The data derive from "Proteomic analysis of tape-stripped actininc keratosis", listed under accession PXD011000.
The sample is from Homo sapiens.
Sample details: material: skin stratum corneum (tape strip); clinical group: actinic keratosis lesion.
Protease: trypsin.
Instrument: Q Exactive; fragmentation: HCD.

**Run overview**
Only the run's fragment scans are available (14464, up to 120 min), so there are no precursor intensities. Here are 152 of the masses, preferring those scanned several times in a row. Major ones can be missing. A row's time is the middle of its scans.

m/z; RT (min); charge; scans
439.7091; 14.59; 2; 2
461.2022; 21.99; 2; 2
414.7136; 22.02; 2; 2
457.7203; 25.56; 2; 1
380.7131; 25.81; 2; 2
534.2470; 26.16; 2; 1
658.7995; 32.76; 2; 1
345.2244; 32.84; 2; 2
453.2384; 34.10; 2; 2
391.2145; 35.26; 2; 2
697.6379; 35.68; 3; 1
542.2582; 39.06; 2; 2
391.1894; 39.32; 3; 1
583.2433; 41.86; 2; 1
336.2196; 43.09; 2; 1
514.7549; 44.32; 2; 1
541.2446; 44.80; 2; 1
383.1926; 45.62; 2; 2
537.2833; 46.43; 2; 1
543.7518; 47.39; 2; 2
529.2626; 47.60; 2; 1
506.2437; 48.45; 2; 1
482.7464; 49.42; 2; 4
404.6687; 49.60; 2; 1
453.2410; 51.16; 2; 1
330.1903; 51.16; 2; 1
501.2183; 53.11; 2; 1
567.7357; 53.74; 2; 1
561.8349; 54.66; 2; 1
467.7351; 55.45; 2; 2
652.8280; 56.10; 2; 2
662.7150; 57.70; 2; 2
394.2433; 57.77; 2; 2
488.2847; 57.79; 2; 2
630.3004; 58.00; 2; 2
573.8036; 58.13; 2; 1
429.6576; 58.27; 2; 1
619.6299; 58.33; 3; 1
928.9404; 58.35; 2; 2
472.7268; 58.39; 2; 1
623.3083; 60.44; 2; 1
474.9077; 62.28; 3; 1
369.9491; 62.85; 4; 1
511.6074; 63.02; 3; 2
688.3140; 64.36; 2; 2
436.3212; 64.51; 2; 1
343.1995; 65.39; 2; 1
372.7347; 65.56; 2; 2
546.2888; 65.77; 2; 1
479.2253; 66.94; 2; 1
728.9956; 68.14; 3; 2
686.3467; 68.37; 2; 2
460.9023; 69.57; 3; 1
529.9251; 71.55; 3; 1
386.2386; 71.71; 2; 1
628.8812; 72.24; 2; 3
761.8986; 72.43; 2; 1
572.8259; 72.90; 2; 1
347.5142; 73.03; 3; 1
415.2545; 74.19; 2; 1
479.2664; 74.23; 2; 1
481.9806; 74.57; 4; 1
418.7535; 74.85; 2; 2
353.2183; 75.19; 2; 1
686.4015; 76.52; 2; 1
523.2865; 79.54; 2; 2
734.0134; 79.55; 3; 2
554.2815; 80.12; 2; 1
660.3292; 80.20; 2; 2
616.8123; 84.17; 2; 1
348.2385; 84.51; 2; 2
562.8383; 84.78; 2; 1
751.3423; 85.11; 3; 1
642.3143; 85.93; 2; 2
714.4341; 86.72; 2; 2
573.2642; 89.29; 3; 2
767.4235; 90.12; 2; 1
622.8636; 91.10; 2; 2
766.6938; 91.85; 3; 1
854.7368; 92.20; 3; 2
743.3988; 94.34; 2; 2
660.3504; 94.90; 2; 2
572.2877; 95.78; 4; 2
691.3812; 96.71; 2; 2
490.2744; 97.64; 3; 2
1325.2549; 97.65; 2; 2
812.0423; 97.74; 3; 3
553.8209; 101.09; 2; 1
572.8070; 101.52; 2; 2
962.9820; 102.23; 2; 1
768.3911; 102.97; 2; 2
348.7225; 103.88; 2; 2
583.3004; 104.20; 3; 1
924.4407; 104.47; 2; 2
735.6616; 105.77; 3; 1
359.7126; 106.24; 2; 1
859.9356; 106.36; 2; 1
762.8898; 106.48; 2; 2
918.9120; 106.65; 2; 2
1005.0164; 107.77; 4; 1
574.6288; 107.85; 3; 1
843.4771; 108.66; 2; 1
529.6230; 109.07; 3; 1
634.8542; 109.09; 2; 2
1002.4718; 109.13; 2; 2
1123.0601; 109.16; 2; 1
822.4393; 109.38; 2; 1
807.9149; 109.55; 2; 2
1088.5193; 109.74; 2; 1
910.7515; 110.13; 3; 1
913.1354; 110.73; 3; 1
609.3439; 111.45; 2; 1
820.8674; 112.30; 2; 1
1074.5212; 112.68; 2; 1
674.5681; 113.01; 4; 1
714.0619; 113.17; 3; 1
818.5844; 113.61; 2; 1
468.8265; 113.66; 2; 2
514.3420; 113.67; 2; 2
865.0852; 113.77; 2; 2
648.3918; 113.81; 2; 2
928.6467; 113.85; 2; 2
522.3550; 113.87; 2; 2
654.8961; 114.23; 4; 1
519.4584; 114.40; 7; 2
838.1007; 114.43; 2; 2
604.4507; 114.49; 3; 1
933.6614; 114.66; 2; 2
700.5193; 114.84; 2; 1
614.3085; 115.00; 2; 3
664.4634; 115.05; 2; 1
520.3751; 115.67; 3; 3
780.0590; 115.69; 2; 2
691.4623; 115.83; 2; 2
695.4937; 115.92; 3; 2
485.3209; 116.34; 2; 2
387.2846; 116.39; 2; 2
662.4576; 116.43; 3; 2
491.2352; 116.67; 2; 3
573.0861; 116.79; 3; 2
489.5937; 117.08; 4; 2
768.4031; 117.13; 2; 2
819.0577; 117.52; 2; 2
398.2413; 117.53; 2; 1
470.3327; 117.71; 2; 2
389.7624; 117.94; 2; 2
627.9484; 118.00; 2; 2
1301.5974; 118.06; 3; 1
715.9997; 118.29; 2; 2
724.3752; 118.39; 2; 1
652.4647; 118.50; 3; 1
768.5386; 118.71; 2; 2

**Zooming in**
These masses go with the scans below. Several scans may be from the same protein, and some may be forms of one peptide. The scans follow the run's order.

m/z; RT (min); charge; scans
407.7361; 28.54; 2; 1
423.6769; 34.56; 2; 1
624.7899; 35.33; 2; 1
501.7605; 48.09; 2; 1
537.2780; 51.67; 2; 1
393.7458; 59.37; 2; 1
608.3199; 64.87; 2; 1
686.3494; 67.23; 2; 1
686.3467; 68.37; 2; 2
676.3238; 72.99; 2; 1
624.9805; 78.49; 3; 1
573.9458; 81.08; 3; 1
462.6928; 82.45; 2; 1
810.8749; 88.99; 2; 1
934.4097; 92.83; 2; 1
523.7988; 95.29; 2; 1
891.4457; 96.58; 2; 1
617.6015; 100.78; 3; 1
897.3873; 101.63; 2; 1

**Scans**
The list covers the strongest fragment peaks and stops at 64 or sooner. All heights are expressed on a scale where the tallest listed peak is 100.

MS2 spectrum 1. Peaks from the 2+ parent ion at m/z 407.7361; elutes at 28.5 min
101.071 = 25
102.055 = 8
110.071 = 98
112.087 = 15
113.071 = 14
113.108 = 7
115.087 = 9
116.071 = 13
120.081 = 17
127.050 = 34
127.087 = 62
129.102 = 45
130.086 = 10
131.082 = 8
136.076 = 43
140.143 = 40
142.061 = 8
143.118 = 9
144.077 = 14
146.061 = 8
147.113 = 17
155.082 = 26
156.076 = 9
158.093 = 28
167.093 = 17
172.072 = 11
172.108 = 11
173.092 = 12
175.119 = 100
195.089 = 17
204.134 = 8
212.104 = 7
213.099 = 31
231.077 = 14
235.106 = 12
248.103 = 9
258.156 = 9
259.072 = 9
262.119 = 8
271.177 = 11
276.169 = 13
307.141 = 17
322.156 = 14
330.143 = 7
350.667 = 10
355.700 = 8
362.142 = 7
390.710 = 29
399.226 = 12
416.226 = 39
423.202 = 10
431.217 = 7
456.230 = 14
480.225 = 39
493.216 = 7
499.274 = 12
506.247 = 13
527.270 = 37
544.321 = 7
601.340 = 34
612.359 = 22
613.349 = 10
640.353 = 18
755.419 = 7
Peak labels:
101.071 imm Q
112.087 imm R-NH3
158.093 y1-NH3
175.119 y1
271.177 y2-NH3
399.226 parent-NH3++
456.230 b4
499.274 a5
527.270 b5
601.340 y5
612.359 a6
640.353 b6
Proposed sequence: RGQNALR [fairly high]
Protein: Ras GTPase-activating-like protein IQGAP1 (IQGAP1, P46940)

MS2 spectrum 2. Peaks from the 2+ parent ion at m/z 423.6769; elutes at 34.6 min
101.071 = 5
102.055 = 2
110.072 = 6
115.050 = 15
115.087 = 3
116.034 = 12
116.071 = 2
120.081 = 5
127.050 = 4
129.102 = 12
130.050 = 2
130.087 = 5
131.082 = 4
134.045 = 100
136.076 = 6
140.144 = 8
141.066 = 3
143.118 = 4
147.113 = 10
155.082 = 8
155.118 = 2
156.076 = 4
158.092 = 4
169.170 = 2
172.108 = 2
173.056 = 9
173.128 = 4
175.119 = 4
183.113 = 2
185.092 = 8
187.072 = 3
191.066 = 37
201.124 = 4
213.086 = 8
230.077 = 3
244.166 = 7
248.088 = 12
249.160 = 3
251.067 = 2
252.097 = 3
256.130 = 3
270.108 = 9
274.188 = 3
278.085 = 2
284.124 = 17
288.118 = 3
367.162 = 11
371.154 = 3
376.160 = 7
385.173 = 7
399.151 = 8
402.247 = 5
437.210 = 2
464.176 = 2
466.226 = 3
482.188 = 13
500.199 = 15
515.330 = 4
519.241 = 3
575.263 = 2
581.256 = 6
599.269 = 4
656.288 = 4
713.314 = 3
Peak labels:
102.055 imm E
115.050 internal GG
116.034 y1-H2O
134.045 y1
155.082 internal PG
173.056 y2-H2O
173.128 internal TV-CO
183.113 internal TV-H2O
185.092 a2
187.072 internal GE
191.066 y2
201.124 internal TV
213.086 b2
230.077 y3-H2O
248.088 y3
252.097 b3-H2O
270.108 b3
284.124 internal PGE
288.118 internal GET
371.154 a4
385.173 internal PGET
399.151 b4
482.188 b5-H2O
500.199 b5
581.256 b6-H2O
599.269 b6
656.288 b7
713.314 b8
Proposed sequence: DPGETVGGD [high]
Protein: Caspase-14 (CASP14, P31944)

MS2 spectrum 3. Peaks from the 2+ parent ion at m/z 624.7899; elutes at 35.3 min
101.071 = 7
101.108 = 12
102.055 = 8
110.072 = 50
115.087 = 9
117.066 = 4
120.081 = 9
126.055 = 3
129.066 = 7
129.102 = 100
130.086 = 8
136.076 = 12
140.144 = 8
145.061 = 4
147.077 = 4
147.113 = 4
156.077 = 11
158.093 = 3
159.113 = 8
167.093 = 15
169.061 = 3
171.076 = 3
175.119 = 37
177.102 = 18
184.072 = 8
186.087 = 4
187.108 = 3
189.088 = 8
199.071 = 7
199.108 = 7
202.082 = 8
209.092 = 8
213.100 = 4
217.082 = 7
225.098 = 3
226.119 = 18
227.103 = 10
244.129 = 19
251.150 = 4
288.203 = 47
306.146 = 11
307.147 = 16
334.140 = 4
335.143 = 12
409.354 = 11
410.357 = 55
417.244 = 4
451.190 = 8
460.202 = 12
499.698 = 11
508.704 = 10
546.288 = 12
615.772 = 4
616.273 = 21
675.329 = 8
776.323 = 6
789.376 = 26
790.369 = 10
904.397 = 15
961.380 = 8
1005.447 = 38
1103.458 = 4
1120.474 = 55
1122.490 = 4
Peak labels:
101.108 a1
102.055 imm E
158.093 y1-NH3
175.119 y1
189.088 internal DT-CO
199.071 internal DT-H2O
217.082 internal DT
226.119 b2-H2O
227.103 b2-NH3
244.129 b2
288.203 y2
417.244 y3
460.202 b4
546.288 y4
616.273 parent-NH3++
675.329 y5
789.376 y6
904.397 y7
961.380 b8
1005.447 y8
1103.458 y9-NH3
1120.474 y9
Proposed sequence: KDTDNEEEIR [high]
Protein: Calmodulin-like protein 3 (CALML3, P27482)

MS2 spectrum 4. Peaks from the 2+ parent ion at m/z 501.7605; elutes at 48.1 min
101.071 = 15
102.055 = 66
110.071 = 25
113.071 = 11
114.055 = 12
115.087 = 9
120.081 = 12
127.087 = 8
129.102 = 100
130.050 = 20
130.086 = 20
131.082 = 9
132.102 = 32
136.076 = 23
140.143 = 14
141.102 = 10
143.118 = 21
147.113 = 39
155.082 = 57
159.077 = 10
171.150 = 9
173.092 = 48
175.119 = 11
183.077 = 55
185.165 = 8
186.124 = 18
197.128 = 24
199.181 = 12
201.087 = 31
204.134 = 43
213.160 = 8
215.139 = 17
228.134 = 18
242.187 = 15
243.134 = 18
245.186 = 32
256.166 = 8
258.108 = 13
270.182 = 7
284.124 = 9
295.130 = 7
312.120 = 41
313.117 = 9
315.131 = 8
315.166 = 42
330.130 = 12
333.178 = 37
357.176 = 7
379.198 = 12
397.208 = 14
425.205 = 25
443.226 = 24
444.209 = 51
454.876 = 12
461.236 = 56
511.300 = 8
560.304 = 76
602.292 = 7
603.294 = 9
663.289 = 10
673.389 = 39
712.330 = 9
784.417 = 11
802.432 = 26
Peak labels:
101.071 imm Q
102.055 a1
129.102 y1-H2O
130.086 y1-NH3
147.113 y1
173.092 a2
183.077 b2-H2O
185.165 internal LV-CO
186.124 y2-H2O
201.087 b2
204.134 y2
213.160 internal LV
215.139 internal EL-CO
228.134 internal VQ
243.134 internal EL
258.108 internal QE
312.120 b3-H2O
315.131 internal QEG
315.166 y3-H2O
330.130 b3
333.178 y3
357.176 internal VQE
425.205 b4-H2O
443.226 y4-H2O
444.209 y4-NH3
461.236 y4
560.304 y5
673.389 y6
784.417 y7-H2O
802.432 y7
Proposed sequence: EAELVQEGK [high]
Protein: Caspase-14 (CASP14, P31944)

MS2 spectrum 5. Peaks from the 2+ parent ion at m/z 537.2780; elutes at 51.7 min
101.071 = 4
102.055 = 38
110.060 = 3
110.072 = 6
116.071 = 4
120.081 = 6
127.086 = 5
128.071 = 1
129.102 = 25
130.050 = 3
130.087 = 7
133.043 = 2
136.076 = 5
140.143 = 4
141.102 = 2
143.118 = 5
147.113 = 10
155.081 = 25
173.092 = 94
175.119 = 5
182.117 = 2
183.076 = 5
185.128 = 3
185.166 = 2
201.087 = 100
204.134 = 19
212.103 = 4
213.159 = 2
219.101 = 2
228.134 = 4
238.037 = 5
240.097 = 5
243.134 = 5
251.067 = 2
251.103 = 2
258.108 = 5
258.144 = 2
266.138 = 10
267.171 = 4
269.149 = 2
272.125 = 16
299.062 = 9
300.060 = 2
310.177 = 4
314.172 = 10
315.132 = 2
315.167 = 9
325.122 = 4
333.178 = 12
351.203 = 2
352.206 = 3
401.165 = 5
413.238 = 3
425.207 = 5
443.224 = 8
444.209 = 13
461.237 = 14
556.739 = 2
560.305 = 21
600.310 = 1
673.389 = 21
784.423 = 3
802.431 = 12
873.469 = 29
Compared with scan 4, this peptide measures about 71.04 Da heavier. The peaks in common include that scan's y1, y2, y3, y4, y5, y6 and y7. Shifted by that mass: scan 4's b2 to 272.125 (b3 here), b3 to 401.165 (b4 here).
Peak labels:
101.071 imm Q
102.055 imm E
129.102 y1-H2O
130.087 y1-NH3
147.113 y1
173.092 a2
183.076 b2-H2O
185.166 internal LV-CO
201.087 b2
204.134 y2
213.159 internal LV
228.134 internal VQ
240.097 internal QE-H2O
243.134 internal EL
258.108 internal QE
272.125 b3
314.172 internal AEL
315.132 internal QEG
315.167 y3-H2O
333.178 y3
401.165 b4
413.238 internal AELV
443.224 y4-H2O
444.209 y4-NH3
461.237 y4
560.305 y5
673.389 y6
784.423 y7-H2O
802.431 y7
873.469 y8
Proposed sequence: AEAELVQEGK [high]
Protein: Caspase-14 (CASP14, P31944)

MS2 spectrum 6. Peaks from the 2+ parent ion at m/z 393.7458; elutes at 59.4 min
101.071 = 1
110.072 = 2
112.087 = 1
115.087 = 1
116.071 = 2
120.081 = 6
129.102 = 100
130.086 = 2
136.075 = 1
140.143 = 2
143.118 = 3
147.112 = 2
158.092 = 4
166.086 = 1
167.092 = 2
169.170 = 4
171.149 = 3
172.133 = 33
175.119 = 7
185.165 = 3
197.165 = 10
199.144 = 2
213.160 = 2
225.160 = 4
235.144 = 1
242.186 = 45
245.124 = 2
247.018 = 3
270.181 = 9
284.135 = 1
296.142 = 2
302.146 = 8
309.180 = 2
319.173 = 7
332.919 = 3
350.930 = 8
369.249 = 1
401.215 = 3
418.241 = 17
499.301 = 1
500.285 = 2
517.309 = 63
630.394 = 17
Peak labels:
112.087 imm R-NH3
129.102 a1
158.092 y1-NH3
171.149 internal VV-CO
175.119 y1
185.165 internal IV-CO
199.144 internal VV
213.160 internal IV
242.186 a2
245.124 y2-NH3
270.181 b2
302.146 y3-NH3
319.173 y3
369.249 b3
401.215 y4-NH3
418.241 y4
499.301 y5-H2O
500.285 y5-NH3
517.309 y5
630.394 y6
Proposed sequence: [+57.0215]-VIVVGSR [fairly high]
Protein: Quinone oxidoreductase (CRYZ, Q08257)

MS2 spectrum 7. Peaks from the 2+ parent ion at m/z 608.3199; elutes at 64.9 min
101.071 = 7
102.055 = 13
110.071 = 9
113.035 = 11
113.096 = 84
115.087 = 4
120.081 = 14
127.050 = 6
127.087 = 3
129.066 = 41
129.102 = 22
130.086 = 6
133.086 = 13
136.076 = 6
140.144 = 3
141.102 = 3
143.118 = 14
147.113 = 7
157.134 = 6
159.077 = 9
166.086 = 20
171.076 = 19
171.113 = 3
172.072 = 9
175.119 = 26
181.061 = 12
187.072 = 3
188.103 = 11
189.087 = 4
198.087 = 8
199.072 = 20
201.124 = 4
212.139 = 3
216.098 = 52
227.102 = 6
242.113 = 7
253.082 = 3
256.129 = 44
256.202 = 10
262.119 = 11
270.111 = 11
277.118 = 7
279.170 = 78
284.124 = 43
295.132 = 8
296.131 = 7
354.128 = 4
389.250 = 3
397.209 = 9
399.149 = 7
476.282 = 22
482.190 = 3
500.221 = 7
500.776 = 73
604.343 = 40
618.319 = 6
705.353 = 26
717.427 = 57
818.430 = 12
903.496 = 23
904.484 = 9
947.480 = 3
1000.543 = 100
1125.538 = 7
Peak labels:
101.071 imm Q
175.119 y1
188.103 a2
198.087 b2-H2O
199.072 b2-NH3
216.098 b2
389.250 y3
397.209 internal PE[+57.0215]I
476.282 y4
482.190 b4-NH3
500.776 y8++
604.343 y5
717.427 y6
903.496 y7
1000.543 y8
Proposed sequence: TNPE[+57.0215]IQSTLR [fairly high]
Protein: Caspase-14 (CASP14, P31944)

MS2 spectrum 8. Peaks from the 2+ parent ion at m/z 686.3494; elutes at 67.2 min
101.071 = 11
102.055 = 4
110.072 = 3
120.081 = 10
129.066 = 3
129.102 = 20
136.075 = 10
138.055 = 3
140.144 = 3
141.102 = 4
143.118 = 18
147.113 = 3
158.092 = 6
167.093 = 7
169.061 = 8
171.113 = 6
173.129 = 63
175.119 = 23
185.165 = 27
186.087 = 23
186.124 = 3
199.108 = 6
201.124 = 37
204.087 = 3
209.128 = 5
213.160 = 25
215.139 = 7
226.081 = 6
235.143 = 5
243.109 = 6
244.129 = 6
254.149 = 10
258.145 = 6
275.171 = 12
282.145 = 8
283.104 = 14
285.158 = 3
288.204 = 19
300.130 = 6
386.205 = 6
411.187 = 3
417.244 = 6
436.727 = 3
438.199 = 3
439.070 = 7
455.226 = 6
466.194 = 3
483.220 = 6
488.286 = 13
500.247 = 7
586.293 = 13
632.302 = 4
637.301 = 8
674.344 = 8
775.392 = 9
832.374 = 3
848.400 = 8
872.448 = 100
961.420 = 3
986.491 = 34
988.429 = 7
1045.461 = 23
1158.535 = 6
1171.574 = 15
Peak labels:
101.071 imm Q
102.055 imm E
143.118 internal LG-CO
158.092 y1-NH3
171.113 internal LG
173.129 a2
175.119 y1
186.087 internal GQ
199.108 internal PT
201.124 b2
243.109 internal QN
258.145 b3
288.204 y2
300.130 internal GQN
386.205 b4
417.244 y3
436.727 y7++
483.220 b5-NH3
488.286 y4
500.247 b5
586.293 y10++
674.344 y5
775.392 y6
872.448 y7
986.491 y8
1171.574 y10
Proposed sequence: SLGQNPTE[+57.0215]AELR [fairly high]
Protein: Calmodulin-like protein 3 (CALML3, P27482)

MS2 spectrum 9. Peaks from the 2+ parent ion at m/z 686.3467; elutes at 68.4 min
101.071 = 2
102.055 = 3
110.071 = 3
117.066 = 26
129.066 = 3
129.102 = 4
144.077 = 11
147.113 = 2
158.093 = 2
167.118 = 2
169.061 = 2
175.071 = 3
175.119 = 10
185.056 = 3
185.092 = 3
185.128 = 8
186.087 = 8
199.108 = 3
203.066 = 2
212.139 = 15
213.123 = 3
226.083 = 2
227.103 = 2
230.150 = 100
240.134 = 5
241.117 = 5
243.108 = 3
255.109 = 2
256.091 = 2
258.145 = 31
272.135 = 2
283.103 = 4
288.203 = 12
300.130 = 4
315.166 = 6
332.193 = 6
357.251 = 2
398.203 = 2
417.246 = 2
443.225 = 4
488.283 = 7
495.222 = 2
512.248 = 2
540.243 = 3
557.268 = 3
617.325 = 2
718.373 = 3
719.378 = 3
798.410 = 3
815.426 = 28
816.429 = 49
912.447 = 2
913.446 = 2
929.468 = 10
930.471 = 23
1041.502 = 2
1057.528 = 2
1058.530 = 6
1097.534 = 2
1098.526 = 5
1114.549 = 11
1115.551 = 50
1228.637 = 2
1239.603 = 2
Same precursor as scan 8. A modification may sit on another residue here, which would move the fragments between the two sites. The peaks in common include that scan's y1, y2, y3 and y4.
Peak labels:
101.071 imm Q
102.055 imm E
117.066 a1
158.093 y1-NH3
175.119 y1
186.087 internal GQ
199.108 internal PT
230.150 a2
240.134 b2-H2O
243.108 internal QN
258.145 b2
288.203 y2
300.130 internal GQN
315.166 b3
417.246 y3
443.225 b4
488.283 y4
540.243 b5-NH3
557.268 b5
617.325 y5
718.373 y6
815.426 y7
912.447 y8-NH3
913.446 y8-NH3 13C
929.468 y8
1057.528 y9
1114.549 y10
Proposed sequence: [+57.0215]-SLGQNPTEAELR [medium]
Protein: Calmodulin-like protein 3 (CALML3, P27482), if the peptide is right

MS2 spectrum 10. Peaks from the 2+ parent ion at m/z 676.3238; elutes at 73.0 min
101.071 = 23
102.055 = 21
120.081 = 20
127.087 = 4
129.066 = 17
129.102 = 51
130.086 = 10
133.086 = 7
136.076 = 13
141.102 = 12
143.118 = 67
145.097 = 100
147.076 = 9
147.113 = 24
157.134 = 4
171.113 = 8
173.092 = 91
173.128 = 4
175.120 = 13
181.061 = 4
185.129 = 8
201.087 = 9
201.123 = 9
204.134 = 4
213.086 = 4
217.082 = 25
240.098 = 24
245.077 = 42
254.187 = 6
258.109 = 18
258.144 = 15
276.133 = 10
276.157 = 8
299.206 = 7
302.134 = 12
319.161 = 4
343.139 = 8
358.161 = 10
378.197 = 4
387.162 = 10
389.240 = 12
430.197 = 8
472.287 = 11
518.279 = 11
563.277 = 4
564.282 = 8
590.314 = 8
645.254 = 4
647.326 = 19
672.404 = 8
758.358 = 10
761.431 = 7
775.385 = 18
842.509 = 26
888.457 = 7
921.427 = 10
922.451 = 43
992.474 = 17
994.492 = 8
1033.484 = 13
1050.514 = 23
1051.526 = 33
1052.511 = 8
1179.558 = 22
Peak labels:
101.071 imm Q
102.055 imm E
120.081 imm F
129.102 y1-H2O
130.086 y1-NH3
145.097 a2
147.113 y1
173.092 b2
201.087 internal AE
240.098 internal EQ-H2O
258.109 internal EQ
258.144 y2-H2O
276.133 internal QF
276.157 y2
302.134 b3
389.240 y3
430.197 b4
518.279 y4
647.326 y5
758.358 y6-NH3
775.385 y6
922.451 y7
1033.484 y8-NH3
1050.514 y8
1179.558 y9
Proposed sequence: TAEQFQEELEK [high]
Protein: Caspase-14 (CASP14, P31944)

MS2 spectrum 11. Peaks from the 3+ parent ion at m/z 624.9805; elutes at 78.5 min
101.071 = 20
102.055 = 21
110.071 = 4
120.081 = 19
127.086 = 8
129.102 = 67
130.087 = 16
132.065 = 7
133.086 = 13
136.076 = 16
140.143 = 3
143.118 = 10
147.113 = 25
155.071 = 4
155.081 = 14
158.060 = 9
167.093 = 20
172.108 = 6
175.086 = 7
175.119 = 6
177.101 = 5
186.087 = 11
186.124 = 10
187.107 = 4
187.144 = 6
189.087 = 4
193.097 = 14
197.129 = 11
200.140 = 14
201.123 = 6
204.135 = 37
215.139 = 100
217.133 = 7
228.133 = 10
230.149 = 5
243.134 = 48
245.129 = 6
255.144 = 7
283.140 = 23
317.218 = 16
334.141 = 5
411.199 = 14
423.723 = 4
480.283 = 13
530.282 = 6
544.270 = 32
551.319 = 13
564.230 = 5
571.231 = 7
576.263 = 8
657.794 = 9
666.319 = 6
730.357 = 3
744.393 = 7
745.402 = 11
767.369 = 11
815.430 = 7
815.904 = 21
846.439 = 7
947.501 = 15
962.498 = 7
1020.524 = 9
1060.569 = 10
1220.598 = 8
Peak labels:
101.071 imm Q
102.055 imm E
110.071 imm H
127.086 internal PG-CO
129.102 y1-H2O
130.087 y1-NH3
136.076 imm Y
147.113 y1
155.081 internal PG
186.087 internal GQ
186.124 y2-H2O
187.107 y2-NH3
204.135 y2
215.139 a2
243.134 b2
283.140 internal PGQ
317.218 y3
411.199 internal PGQQ
423.723 y7++
480.283 y4
544.270 y14+++
551.319 y5
571.231 internal PGQQC[+57.0215]
666.319 y11-NH3++
730.357 y12-NH3++
745.402 y6
767.369 y13++
815.904 y14++
846.439 y7
947.501 y8
1060.569 y9
1220.598 y10
Proposed sequence: LEPGQQC[+57.0215]LTTH[+57.0215]AYLGK [fairly high]
Protein: Lymphocyte antigen 6 complex locus protein G6c (LY6G6C, O95867)

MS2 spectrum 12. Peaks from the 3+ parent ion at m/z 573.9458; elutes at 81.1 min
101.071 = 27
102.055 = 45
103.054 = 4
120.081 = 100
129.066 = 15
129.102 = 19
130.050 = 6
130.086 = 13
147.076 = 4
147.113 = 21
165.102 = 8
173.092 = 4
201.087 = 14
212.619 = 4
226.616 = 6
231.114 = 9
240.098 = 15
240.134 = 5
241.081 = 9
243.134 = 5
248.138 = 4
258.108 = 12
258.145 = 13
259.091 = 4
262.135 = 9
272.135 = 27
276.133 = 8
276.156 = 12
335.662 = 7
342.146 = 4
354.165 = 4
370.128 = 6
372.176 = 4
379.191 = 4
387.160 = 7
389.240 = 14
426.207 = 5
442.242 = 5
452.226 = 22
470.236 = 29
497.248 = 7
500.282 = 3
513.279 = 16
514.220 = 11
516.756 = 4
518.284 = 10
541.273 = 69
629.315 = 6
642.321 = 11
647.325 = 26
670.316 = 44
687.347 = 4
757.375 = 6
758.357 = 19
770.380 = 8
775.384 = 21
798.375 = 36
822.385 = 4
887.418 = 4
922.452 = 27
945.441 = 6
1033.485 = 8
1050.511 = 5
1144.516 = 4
Compared with scan 10, the neutral mass is about 368.18 Da heavier. Shared peaks include that scan's y1, y2, y3, y4, y5, y6, y7 and y8. Shifted by that mass: that scan's b2 to 541.273 (b5 here), b3 to 670.316 (b6 here), b4 to 798.375 (b7 here).
Peak labels:
101.071 imm Q
102.055 imm E
120.081 imm F
129.102 y1-H2O
130.086 y1-NH3
147.113 y1
173.092 internal TA
201.087 internal AE
226.616 b4-H2O++
240.098 internal EQ-H2O
241.081 internal EE-H2O
243.134 internal EL
248.138 internal QF-CO
258.108 internal EQ
258.145 y2-H2O
259.091 internal EE
262.135 b5-H2O++
272.135 b2
276.133 internal QF
276.156 y2
335.662 b6++
354.165 internal EEL-H2O
372.176 internal EEL
379.191 y6-H2O++
389.240 y3
442.242 a4
452.226 b4-H2O
470.236 b4
513.279 a5
516.756 y8-H2O++
518.284 y4
541.273 b5
629.315 y5-H2O
642.321 a6
647.325 y5
670.316 b6
757.375 y6-H2O
758.357 y6-NH3
770.380 a7
775.384 y6
798.375 b7
922.452 y7
945.441 b8
1033.485 y8-NH3
1050.511 y8
Proposed sequence: RDPTAEQFQEELEK [high]
Protein: Caspase-14 (CASP14, P31944)

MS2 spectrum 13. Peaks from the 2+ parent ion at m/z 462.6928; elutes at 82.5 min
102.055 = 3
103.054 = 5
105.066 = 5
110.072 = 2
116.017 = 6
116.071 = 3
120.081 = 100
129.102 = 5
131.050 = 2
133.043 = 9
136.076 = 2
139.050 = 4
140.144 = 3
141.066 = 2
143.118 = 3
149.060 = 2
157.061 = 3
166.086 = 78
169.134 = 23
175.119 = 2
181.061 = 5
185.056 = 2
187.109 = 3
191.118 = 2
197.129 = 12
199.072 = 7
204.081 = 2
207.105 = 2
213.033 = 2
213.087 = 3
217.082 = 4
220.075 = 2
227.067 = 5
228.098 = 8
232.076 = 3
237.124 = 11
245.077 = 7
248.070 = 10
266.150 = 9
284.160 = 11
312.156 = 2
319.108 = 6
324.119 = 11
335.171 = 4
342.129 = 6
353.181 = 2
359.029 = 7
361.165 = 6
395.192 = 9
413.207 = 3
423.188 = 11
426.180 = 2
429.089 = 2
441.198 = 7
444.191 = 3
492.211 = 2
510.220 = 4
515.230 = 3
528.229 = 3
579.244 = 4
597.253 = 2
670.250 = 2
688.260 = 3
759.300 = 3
Peak labels:
102.055 a1
120.081 imm F
133.043 imm C(cam)
166.086 y1
169.134 internal PV-CO
187.109 internal VS
197.129 internal PV
204.081 internal C[+57.0215]A-CO
213.087 internal DP
217.082 a2
220.075 internal SC[+57.0215]-CO
227.067 b2-H2O
232.076 internal C[+57.0215]A
237.124 y2
245.077 b2
248.070 internal SC[+57.0215]
266.150 internal PVS-H2O
284.160 internal PVS
312.156 internal DPV
319.108 internal SC[+57.0215]A
324.119 b3-H2O
342.129 b3
413.207 a4
423.188 b4-H2O
441.198 b4
444.191 internal PVSC[+57.0215]
510.220 b5-H2O
515.230 internal PVSC[+57.0215]A
528.229 b5
670.250 b6-H2O
688.260 b6
759.300 b7
Proposed sequence: EDPVSC[+57.0215]AF [high]
Protein: Caspase-14 (CASP14, P31944)

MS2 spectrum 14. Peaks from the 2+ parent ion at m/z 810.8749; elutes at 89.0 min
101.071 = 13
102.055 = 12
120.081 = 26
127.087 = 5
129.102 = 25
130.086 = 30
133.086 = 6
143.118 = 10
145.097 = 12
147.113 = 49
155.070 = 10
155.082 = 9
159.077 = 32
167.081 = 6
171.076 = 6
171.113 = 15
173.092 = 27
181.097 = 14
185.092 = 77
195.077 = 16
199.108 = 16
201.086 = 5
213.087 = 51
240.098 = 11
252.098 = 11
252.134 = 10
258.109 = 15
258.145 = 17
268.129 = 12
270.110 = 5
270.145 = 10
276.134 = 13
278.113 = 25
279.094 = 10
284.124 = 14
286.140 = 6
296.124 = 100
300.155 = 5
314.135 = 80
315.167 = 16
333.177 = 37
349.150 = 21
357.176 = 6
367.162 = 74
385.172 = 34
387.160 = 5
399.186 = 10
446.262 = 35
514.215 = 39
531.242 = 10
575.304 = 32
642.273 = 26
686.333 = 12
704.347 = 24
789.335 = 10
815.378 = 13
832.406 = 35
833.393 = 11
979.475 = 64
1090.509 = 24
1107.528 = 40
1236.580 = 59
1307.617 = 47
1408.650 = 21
Peak labels:
101.071 imm Q
102.055 imm E
120.081 imm F
129.102 y1-H2O
130.086 y1-NH3
145.097 internal TA-CO
147.113 y1
155.082 internal TA-H2O
171.113 internal PT-CO
173.092 internal TA
181.097 internal PT-H2O
185.092 a2
195.077 b2-H2O
199.108 internal PT
201.086 internal AE
213.087 b2
240.098 internal EQ-H2O
252.134 internal PTA-H2O
258.109 internal EQ
270.145 internal PTA
276.134 internal QF
286.140 a3
296.124 b3-H2O
300.155 internal LE[+57.0215]
314.135 b3
315.167 y2-H2O
333.177 y2
357.176 a4
367.162 b4-H2O
385.172 b4
399.186 internal PTAE
446.262 y3
514.215 b5
575.304 y4
642.273 b6
686.333 y5-H2O
704.347 y5
789.335 b7
815.378 y6-NH3
832.406 y6
979.475 y7
1090.509 y8-NH3
1107.528 y8
1236.580 y9
1307.617 y10
1408.650 y11
Proposed sequence: DPTAEQFQEELE[+57.0215]K [fairly high]
Protein: Caspase-14 (CASP14, P31944)

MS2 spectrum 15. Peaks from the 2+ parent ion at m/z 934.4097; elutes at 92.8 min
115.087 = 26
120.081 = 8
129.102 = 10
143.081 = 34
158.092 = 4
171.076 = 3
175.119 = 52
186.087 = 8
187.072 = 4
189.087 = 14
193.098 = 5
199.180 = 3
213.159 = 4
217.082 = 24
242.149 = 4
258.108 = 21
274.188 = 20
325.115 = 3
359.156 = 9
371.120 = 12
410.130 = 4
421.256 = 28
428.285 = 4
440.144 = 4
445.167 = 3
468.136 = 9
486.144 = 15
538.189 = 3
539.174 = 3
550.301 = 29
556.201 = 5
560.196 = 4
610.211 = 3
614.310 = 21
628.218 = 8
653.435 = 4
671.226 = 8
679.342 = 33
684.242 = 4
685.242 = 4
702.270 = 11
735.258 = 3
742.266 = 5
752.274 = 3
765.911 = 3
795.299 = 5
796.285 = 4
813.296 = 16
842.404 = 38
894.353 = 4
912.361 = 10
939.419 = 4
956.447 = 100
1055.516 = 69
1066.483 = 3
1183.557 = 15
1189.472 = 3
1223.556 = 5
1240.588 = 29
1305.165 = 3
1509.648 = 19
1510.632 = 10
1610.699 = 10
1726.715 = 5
Peak labels:
115.087 a2
120.081 imm F
143.081 b2
158.092 y1-NH3
175.119 y1
186.087 internal GQ
187.072 internal AD
189.087 internal DT-CO
217.082 internal DT
258.108 b3
274.188 y2
359.156 b4
371.120 internal DTD[-18.0106]G
421.256 y3
550.301 y4
610.211 b7-H2O
628.218 b7
679.342 y5
685.242 b8
795.299 b9-H2O
813.296 b9
842.404 y6
894.353 b10-H2O
912.361 b10
939.419 y7-NH3
956.447 y7
1055.516 y8
1183.557 y9
1189.472 b12
1223.556 y10-NH3
1240.588 y10
1509.648 y13
1610.699 y14
Proposed sequence: AADTD[-18.0106]GDGQVNYEEFVR [low] or AADTDGD[-18.0106]GQVNYEEFVR [low]
Protein: Calmodulin-like protein 3 (CALML3, P27482)

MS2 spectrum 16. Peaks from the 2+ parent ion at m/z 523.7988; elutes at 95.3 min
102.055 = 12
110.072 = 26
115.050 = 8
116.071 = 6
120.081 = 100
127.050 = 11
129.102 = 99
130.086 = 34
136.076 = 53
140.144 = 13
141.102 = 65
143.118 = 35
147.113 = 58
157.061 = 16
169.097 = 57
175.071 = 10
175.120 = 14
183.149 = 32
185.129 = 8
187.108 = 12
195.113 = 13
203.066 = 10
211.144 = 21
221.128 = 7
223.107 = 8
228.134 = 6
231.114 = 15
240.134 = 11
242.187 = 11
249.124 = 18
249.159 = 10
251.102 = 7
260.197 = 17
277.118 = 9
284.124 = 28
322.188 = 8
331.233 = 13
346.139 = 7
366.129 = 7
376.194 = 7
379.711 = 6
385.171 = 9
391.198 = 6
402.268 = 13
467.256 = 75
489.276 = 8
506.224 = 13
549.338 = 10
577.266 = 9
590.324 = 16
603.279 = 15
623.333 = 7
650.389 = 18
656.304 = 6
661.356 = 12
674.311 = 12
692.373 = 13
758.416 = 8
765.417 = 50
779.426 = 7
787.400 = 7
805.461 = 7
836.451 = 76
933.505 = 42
Peak labels:
120.081 imm F
129.102 y1-H2O
130.086 y1-NH3
141.102 internal PA-CO
147.113 y1
169.097 internal PA
183.149 a2
185.129 internal AL
211.144 b2
221.128 internal TF-CO
231.114 internal TF-H2O
242.187 y2-H2O
249.124 internal TF
260.197 y2
284.124 internal PAD
331.233 y3
385.171 internal PADT
391.198 internal TFAA
402.268 y4
467.256 y9++
549.338 y5
603.279 internal PADTFA
650.389 y6
765.417 y7
787.400 b8
836.451 y8
933.505 y9
Proposed sequence: IPADTFAALK [high]
Protein: Ras GTPase-activating-like protein IQGAP1 (IQGAP1, P46940)

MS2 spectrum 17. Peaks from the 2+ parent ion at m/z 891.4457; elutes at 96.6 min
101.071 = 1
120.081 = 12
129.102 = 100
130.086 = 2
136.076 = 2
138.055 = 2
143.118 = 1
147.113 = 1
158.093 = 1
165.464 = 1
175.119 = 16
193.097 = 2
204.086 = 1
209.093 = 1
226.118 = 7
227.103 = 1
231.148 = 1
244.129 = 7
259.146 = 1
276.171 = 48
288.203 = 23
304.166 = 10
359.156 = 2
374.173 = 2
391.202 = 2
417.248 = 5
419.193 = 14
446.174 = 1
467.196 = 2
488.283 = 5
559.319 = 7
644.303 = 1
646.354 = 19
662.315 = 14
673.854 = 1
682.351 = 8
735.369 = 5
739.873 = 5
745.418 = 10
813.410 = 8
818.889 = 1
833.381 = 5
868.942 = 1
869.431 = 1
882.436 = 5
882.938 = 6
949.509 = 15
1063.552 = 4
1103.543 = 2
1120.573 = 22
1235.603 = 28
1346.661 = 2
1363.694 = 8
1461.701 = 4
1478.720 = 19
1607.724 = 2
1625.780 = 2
Peak labels:
120.081 imm F
129.102 a1
158.093 y1-NH3
175.119 y1
244.129 internal DK
276.171 a2
288.203 y2
304.166 b2
359.156 internal DKD
391.202 a3
417.248 y3
419.193 b3
488.283 y4
559.319 y5
644.303 b5-H2O
646.354 y6
662.315 b5
682.351 y13++
739.873 y14++
745.418 y7
813.410 y15++
833.381 b7
882.436 parent-H2O++
882.938 parent-NH3++
949.509 y9
1063.552 y10
1103.543 y11-NH3
1120.573 y11
1235.603 y12
1346.661 y13-NH3
1363.694 y13
1461.701 y14-NH3
1478.720 y14
1625.780 y15
Proposed sequence: [+57.0215]-VFDKDGNGFVSAAELR [fairly high]
Protein: Calmodulin-like protein 3 (CALML3, P27482)

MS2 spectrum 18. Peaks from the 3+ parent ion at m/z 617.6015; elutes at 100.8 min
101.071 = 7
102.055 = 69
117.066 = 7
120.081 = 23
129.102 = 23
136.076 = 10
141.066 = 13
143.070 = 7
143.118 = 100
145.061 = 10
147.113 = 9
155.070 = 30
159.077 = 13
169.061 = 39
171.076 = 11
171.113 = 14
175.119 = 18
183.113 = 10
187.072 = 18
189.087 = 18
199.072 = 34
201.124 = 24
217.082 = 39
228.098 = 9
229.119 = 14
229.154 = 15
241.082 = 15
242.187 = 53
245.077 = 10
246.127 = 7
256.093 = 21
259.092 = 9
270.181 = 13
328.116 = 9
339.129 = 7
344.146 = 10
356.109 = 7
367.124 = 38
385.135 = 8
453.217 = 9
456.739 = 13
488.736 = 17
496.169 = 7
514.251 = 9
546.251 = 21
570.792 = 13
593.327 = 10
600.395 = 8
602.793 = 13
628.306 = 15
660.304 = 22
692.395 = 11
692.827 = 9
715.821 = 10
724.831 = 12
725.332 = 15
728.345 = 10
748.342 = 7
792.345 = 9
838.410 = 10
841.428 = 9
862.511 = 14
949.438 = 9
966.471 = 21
Peak labels:
102.055 a1
120.081 imm F
159.077 a2
169.061 b2-H2O
175.119 y1
187.072 b2
256.093 b3-H2O
344.146 internal DLD
385.135 b4-H2O
453.217 y6++
456.739 y7-CH4SO++
488.736 y7++
514.251 y8-CH4SO++
546.251 y8++
570.792 y9-CH4SO++
602.793 y9++
628.306 y10-CH4SO++
660.304 y10++
692.827 y11-CH4SO++
715.821 y11-H2O++
724.831 y11++
725.332 y11++ 13C
728.345 y5-CH4SO
792.345 y5
841.428 y6-CH4SO
Proposed sequence: EGSEEDLDALEH[+57.0215]M[+15.9949]FR [low] or EGSEEDLDALE[+57.0215]HM[+15.9949]FR [very low]
Protein: Caspase-14 (CASP14, P31944), if the peptide is right

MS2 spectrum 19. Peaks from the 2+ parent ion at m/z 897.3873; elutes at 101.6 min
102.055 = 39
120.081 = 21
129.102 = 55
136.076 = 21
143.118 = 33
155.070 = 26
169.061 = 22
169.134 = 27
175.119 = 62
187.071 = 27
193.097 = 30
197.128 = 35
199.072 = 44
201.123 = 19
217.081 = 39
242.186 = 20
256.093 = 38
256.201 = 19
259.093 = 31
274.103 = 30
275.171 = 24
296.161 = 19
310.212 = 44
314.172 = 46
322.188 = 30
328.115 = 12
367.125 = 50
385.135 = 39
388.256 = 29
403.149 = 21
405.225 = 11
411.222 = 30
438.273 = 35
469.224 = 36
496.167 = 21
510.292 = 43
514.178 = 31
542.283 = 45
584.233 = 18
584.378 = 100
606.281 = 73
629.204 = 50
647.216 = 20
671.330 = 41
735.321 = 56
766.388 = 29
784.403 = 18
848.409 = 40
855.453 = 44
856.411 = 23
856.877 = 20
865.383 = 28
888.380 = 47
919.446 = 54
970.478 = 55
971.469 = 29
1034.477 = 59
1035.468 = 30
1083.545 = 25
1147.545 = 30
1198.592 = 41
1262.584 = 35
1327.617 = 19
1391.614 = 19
Peak labels:
102.055 a1
120.081 imm F
169.061 b2-H2O
175.119 y1
187.071 b2
256.093 b3-H2O
274.103 b3
296.161 internal ALE-H2O
314.172 internal ALE
322.188 y2
385.135 b4-H2O
403.149 b4
405.225 y3-CH4SO
469.224 y3
514.178 b5-H2O
542.283 y4-CH4SO
606.281 y4
629.204 b6-H2O
647.216 b6
671.330 y5-CH4SO
735.321 y5
848.409 y6
855.453 y7-CH4SO
865.383 parent-CH4SO++
888.380 parent-H2O++
919.446 y7
970.478 y8-CH4SO
1034.477 y8
1198.592 y10-CH4SO
1262.584 y10
1391.614 y11
Proposed sequence: EGSEEDLDALEHM[+15.9949]FR [high]
Protein: Caspase-14 (CASP14, P31944)

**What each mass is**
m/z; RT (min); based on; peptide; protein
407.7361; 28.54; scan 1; RGQNALR; IQGAP1
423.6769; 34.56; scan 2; DPGETVGGD; CASP14
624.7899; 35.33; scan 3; KDTDNEEEIR; CALML3
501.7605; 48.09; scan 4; EAELVQEGK; CASP14
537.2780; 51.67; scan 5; AEAELVQEGK; CASP14
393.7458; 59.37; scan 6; [+57.0215]-VIVVGSR; CRYZ
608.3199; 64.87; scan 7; TNPE[+57.0215]IQSTLR; CASP14
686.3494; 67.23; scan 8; SLGQNPTE[+57.0215]AELR; CALML3
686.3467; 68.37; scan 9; [+57.0215]-SLGQNPTEAELR (uncertain); CALML3, if the peptide is right
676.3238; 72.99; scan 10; TAEQFQEELEK; CASP14
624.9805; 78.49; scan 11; LEPGQQC[+57.0215]LTTH[+57.0215]AYLGK; LY6G6C
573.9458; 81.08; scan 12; RDPTAEQFQEELEK; CASP14
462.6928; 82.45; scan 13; EDPVSC[+57.0215]AF; CASP14
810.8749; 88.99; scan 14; DPTAEQFQEELE[+57.0215]K; CASP14
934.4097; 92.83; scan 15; AADTD[-18.0106]GDGQVNYEEFVR (site uncertain); CALML3
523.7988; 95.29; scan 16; IPADTFAALK; IQGAP1
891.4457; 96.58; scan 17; [+57.0215]-VFDKDGNGFVSAAELR; CALML3
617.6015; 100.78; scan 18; EGSEEDLDALEH[+57.0215]M[+15.9949]FR (uncertain); CASP14, if the peptide is right
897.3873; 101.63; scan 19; EGSEEDLDALEHM[+15.9949]FR; CASP14

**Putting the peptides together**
- Scans 1 and 16: 2 peptides of Ras GTPase-activating-like protein IQGAP1 (IQGAP1, P46940). These scans cover residues 232-241 and 1063-1069 of its 1657 residues.
- Scans 2, 4, 5, 7, 10, 12, 13, 14 and 19: 9 peptides of Caspase-14 (CASP14, P31944). These scans cover residues 30-44, 54-67, 76-83, 138-146, 214-223 and 227-236 of its 242 residues. Scan 18 may belong here too.
- Scans 3, 8, 15 and 17: 4 peptides of Calmodulin-like protein 3 (CALML3, P27482). These scans cover residues 39-50, 78-87, 92-107 and 128-144 of its 149 residues. Scan 9 may belong here too.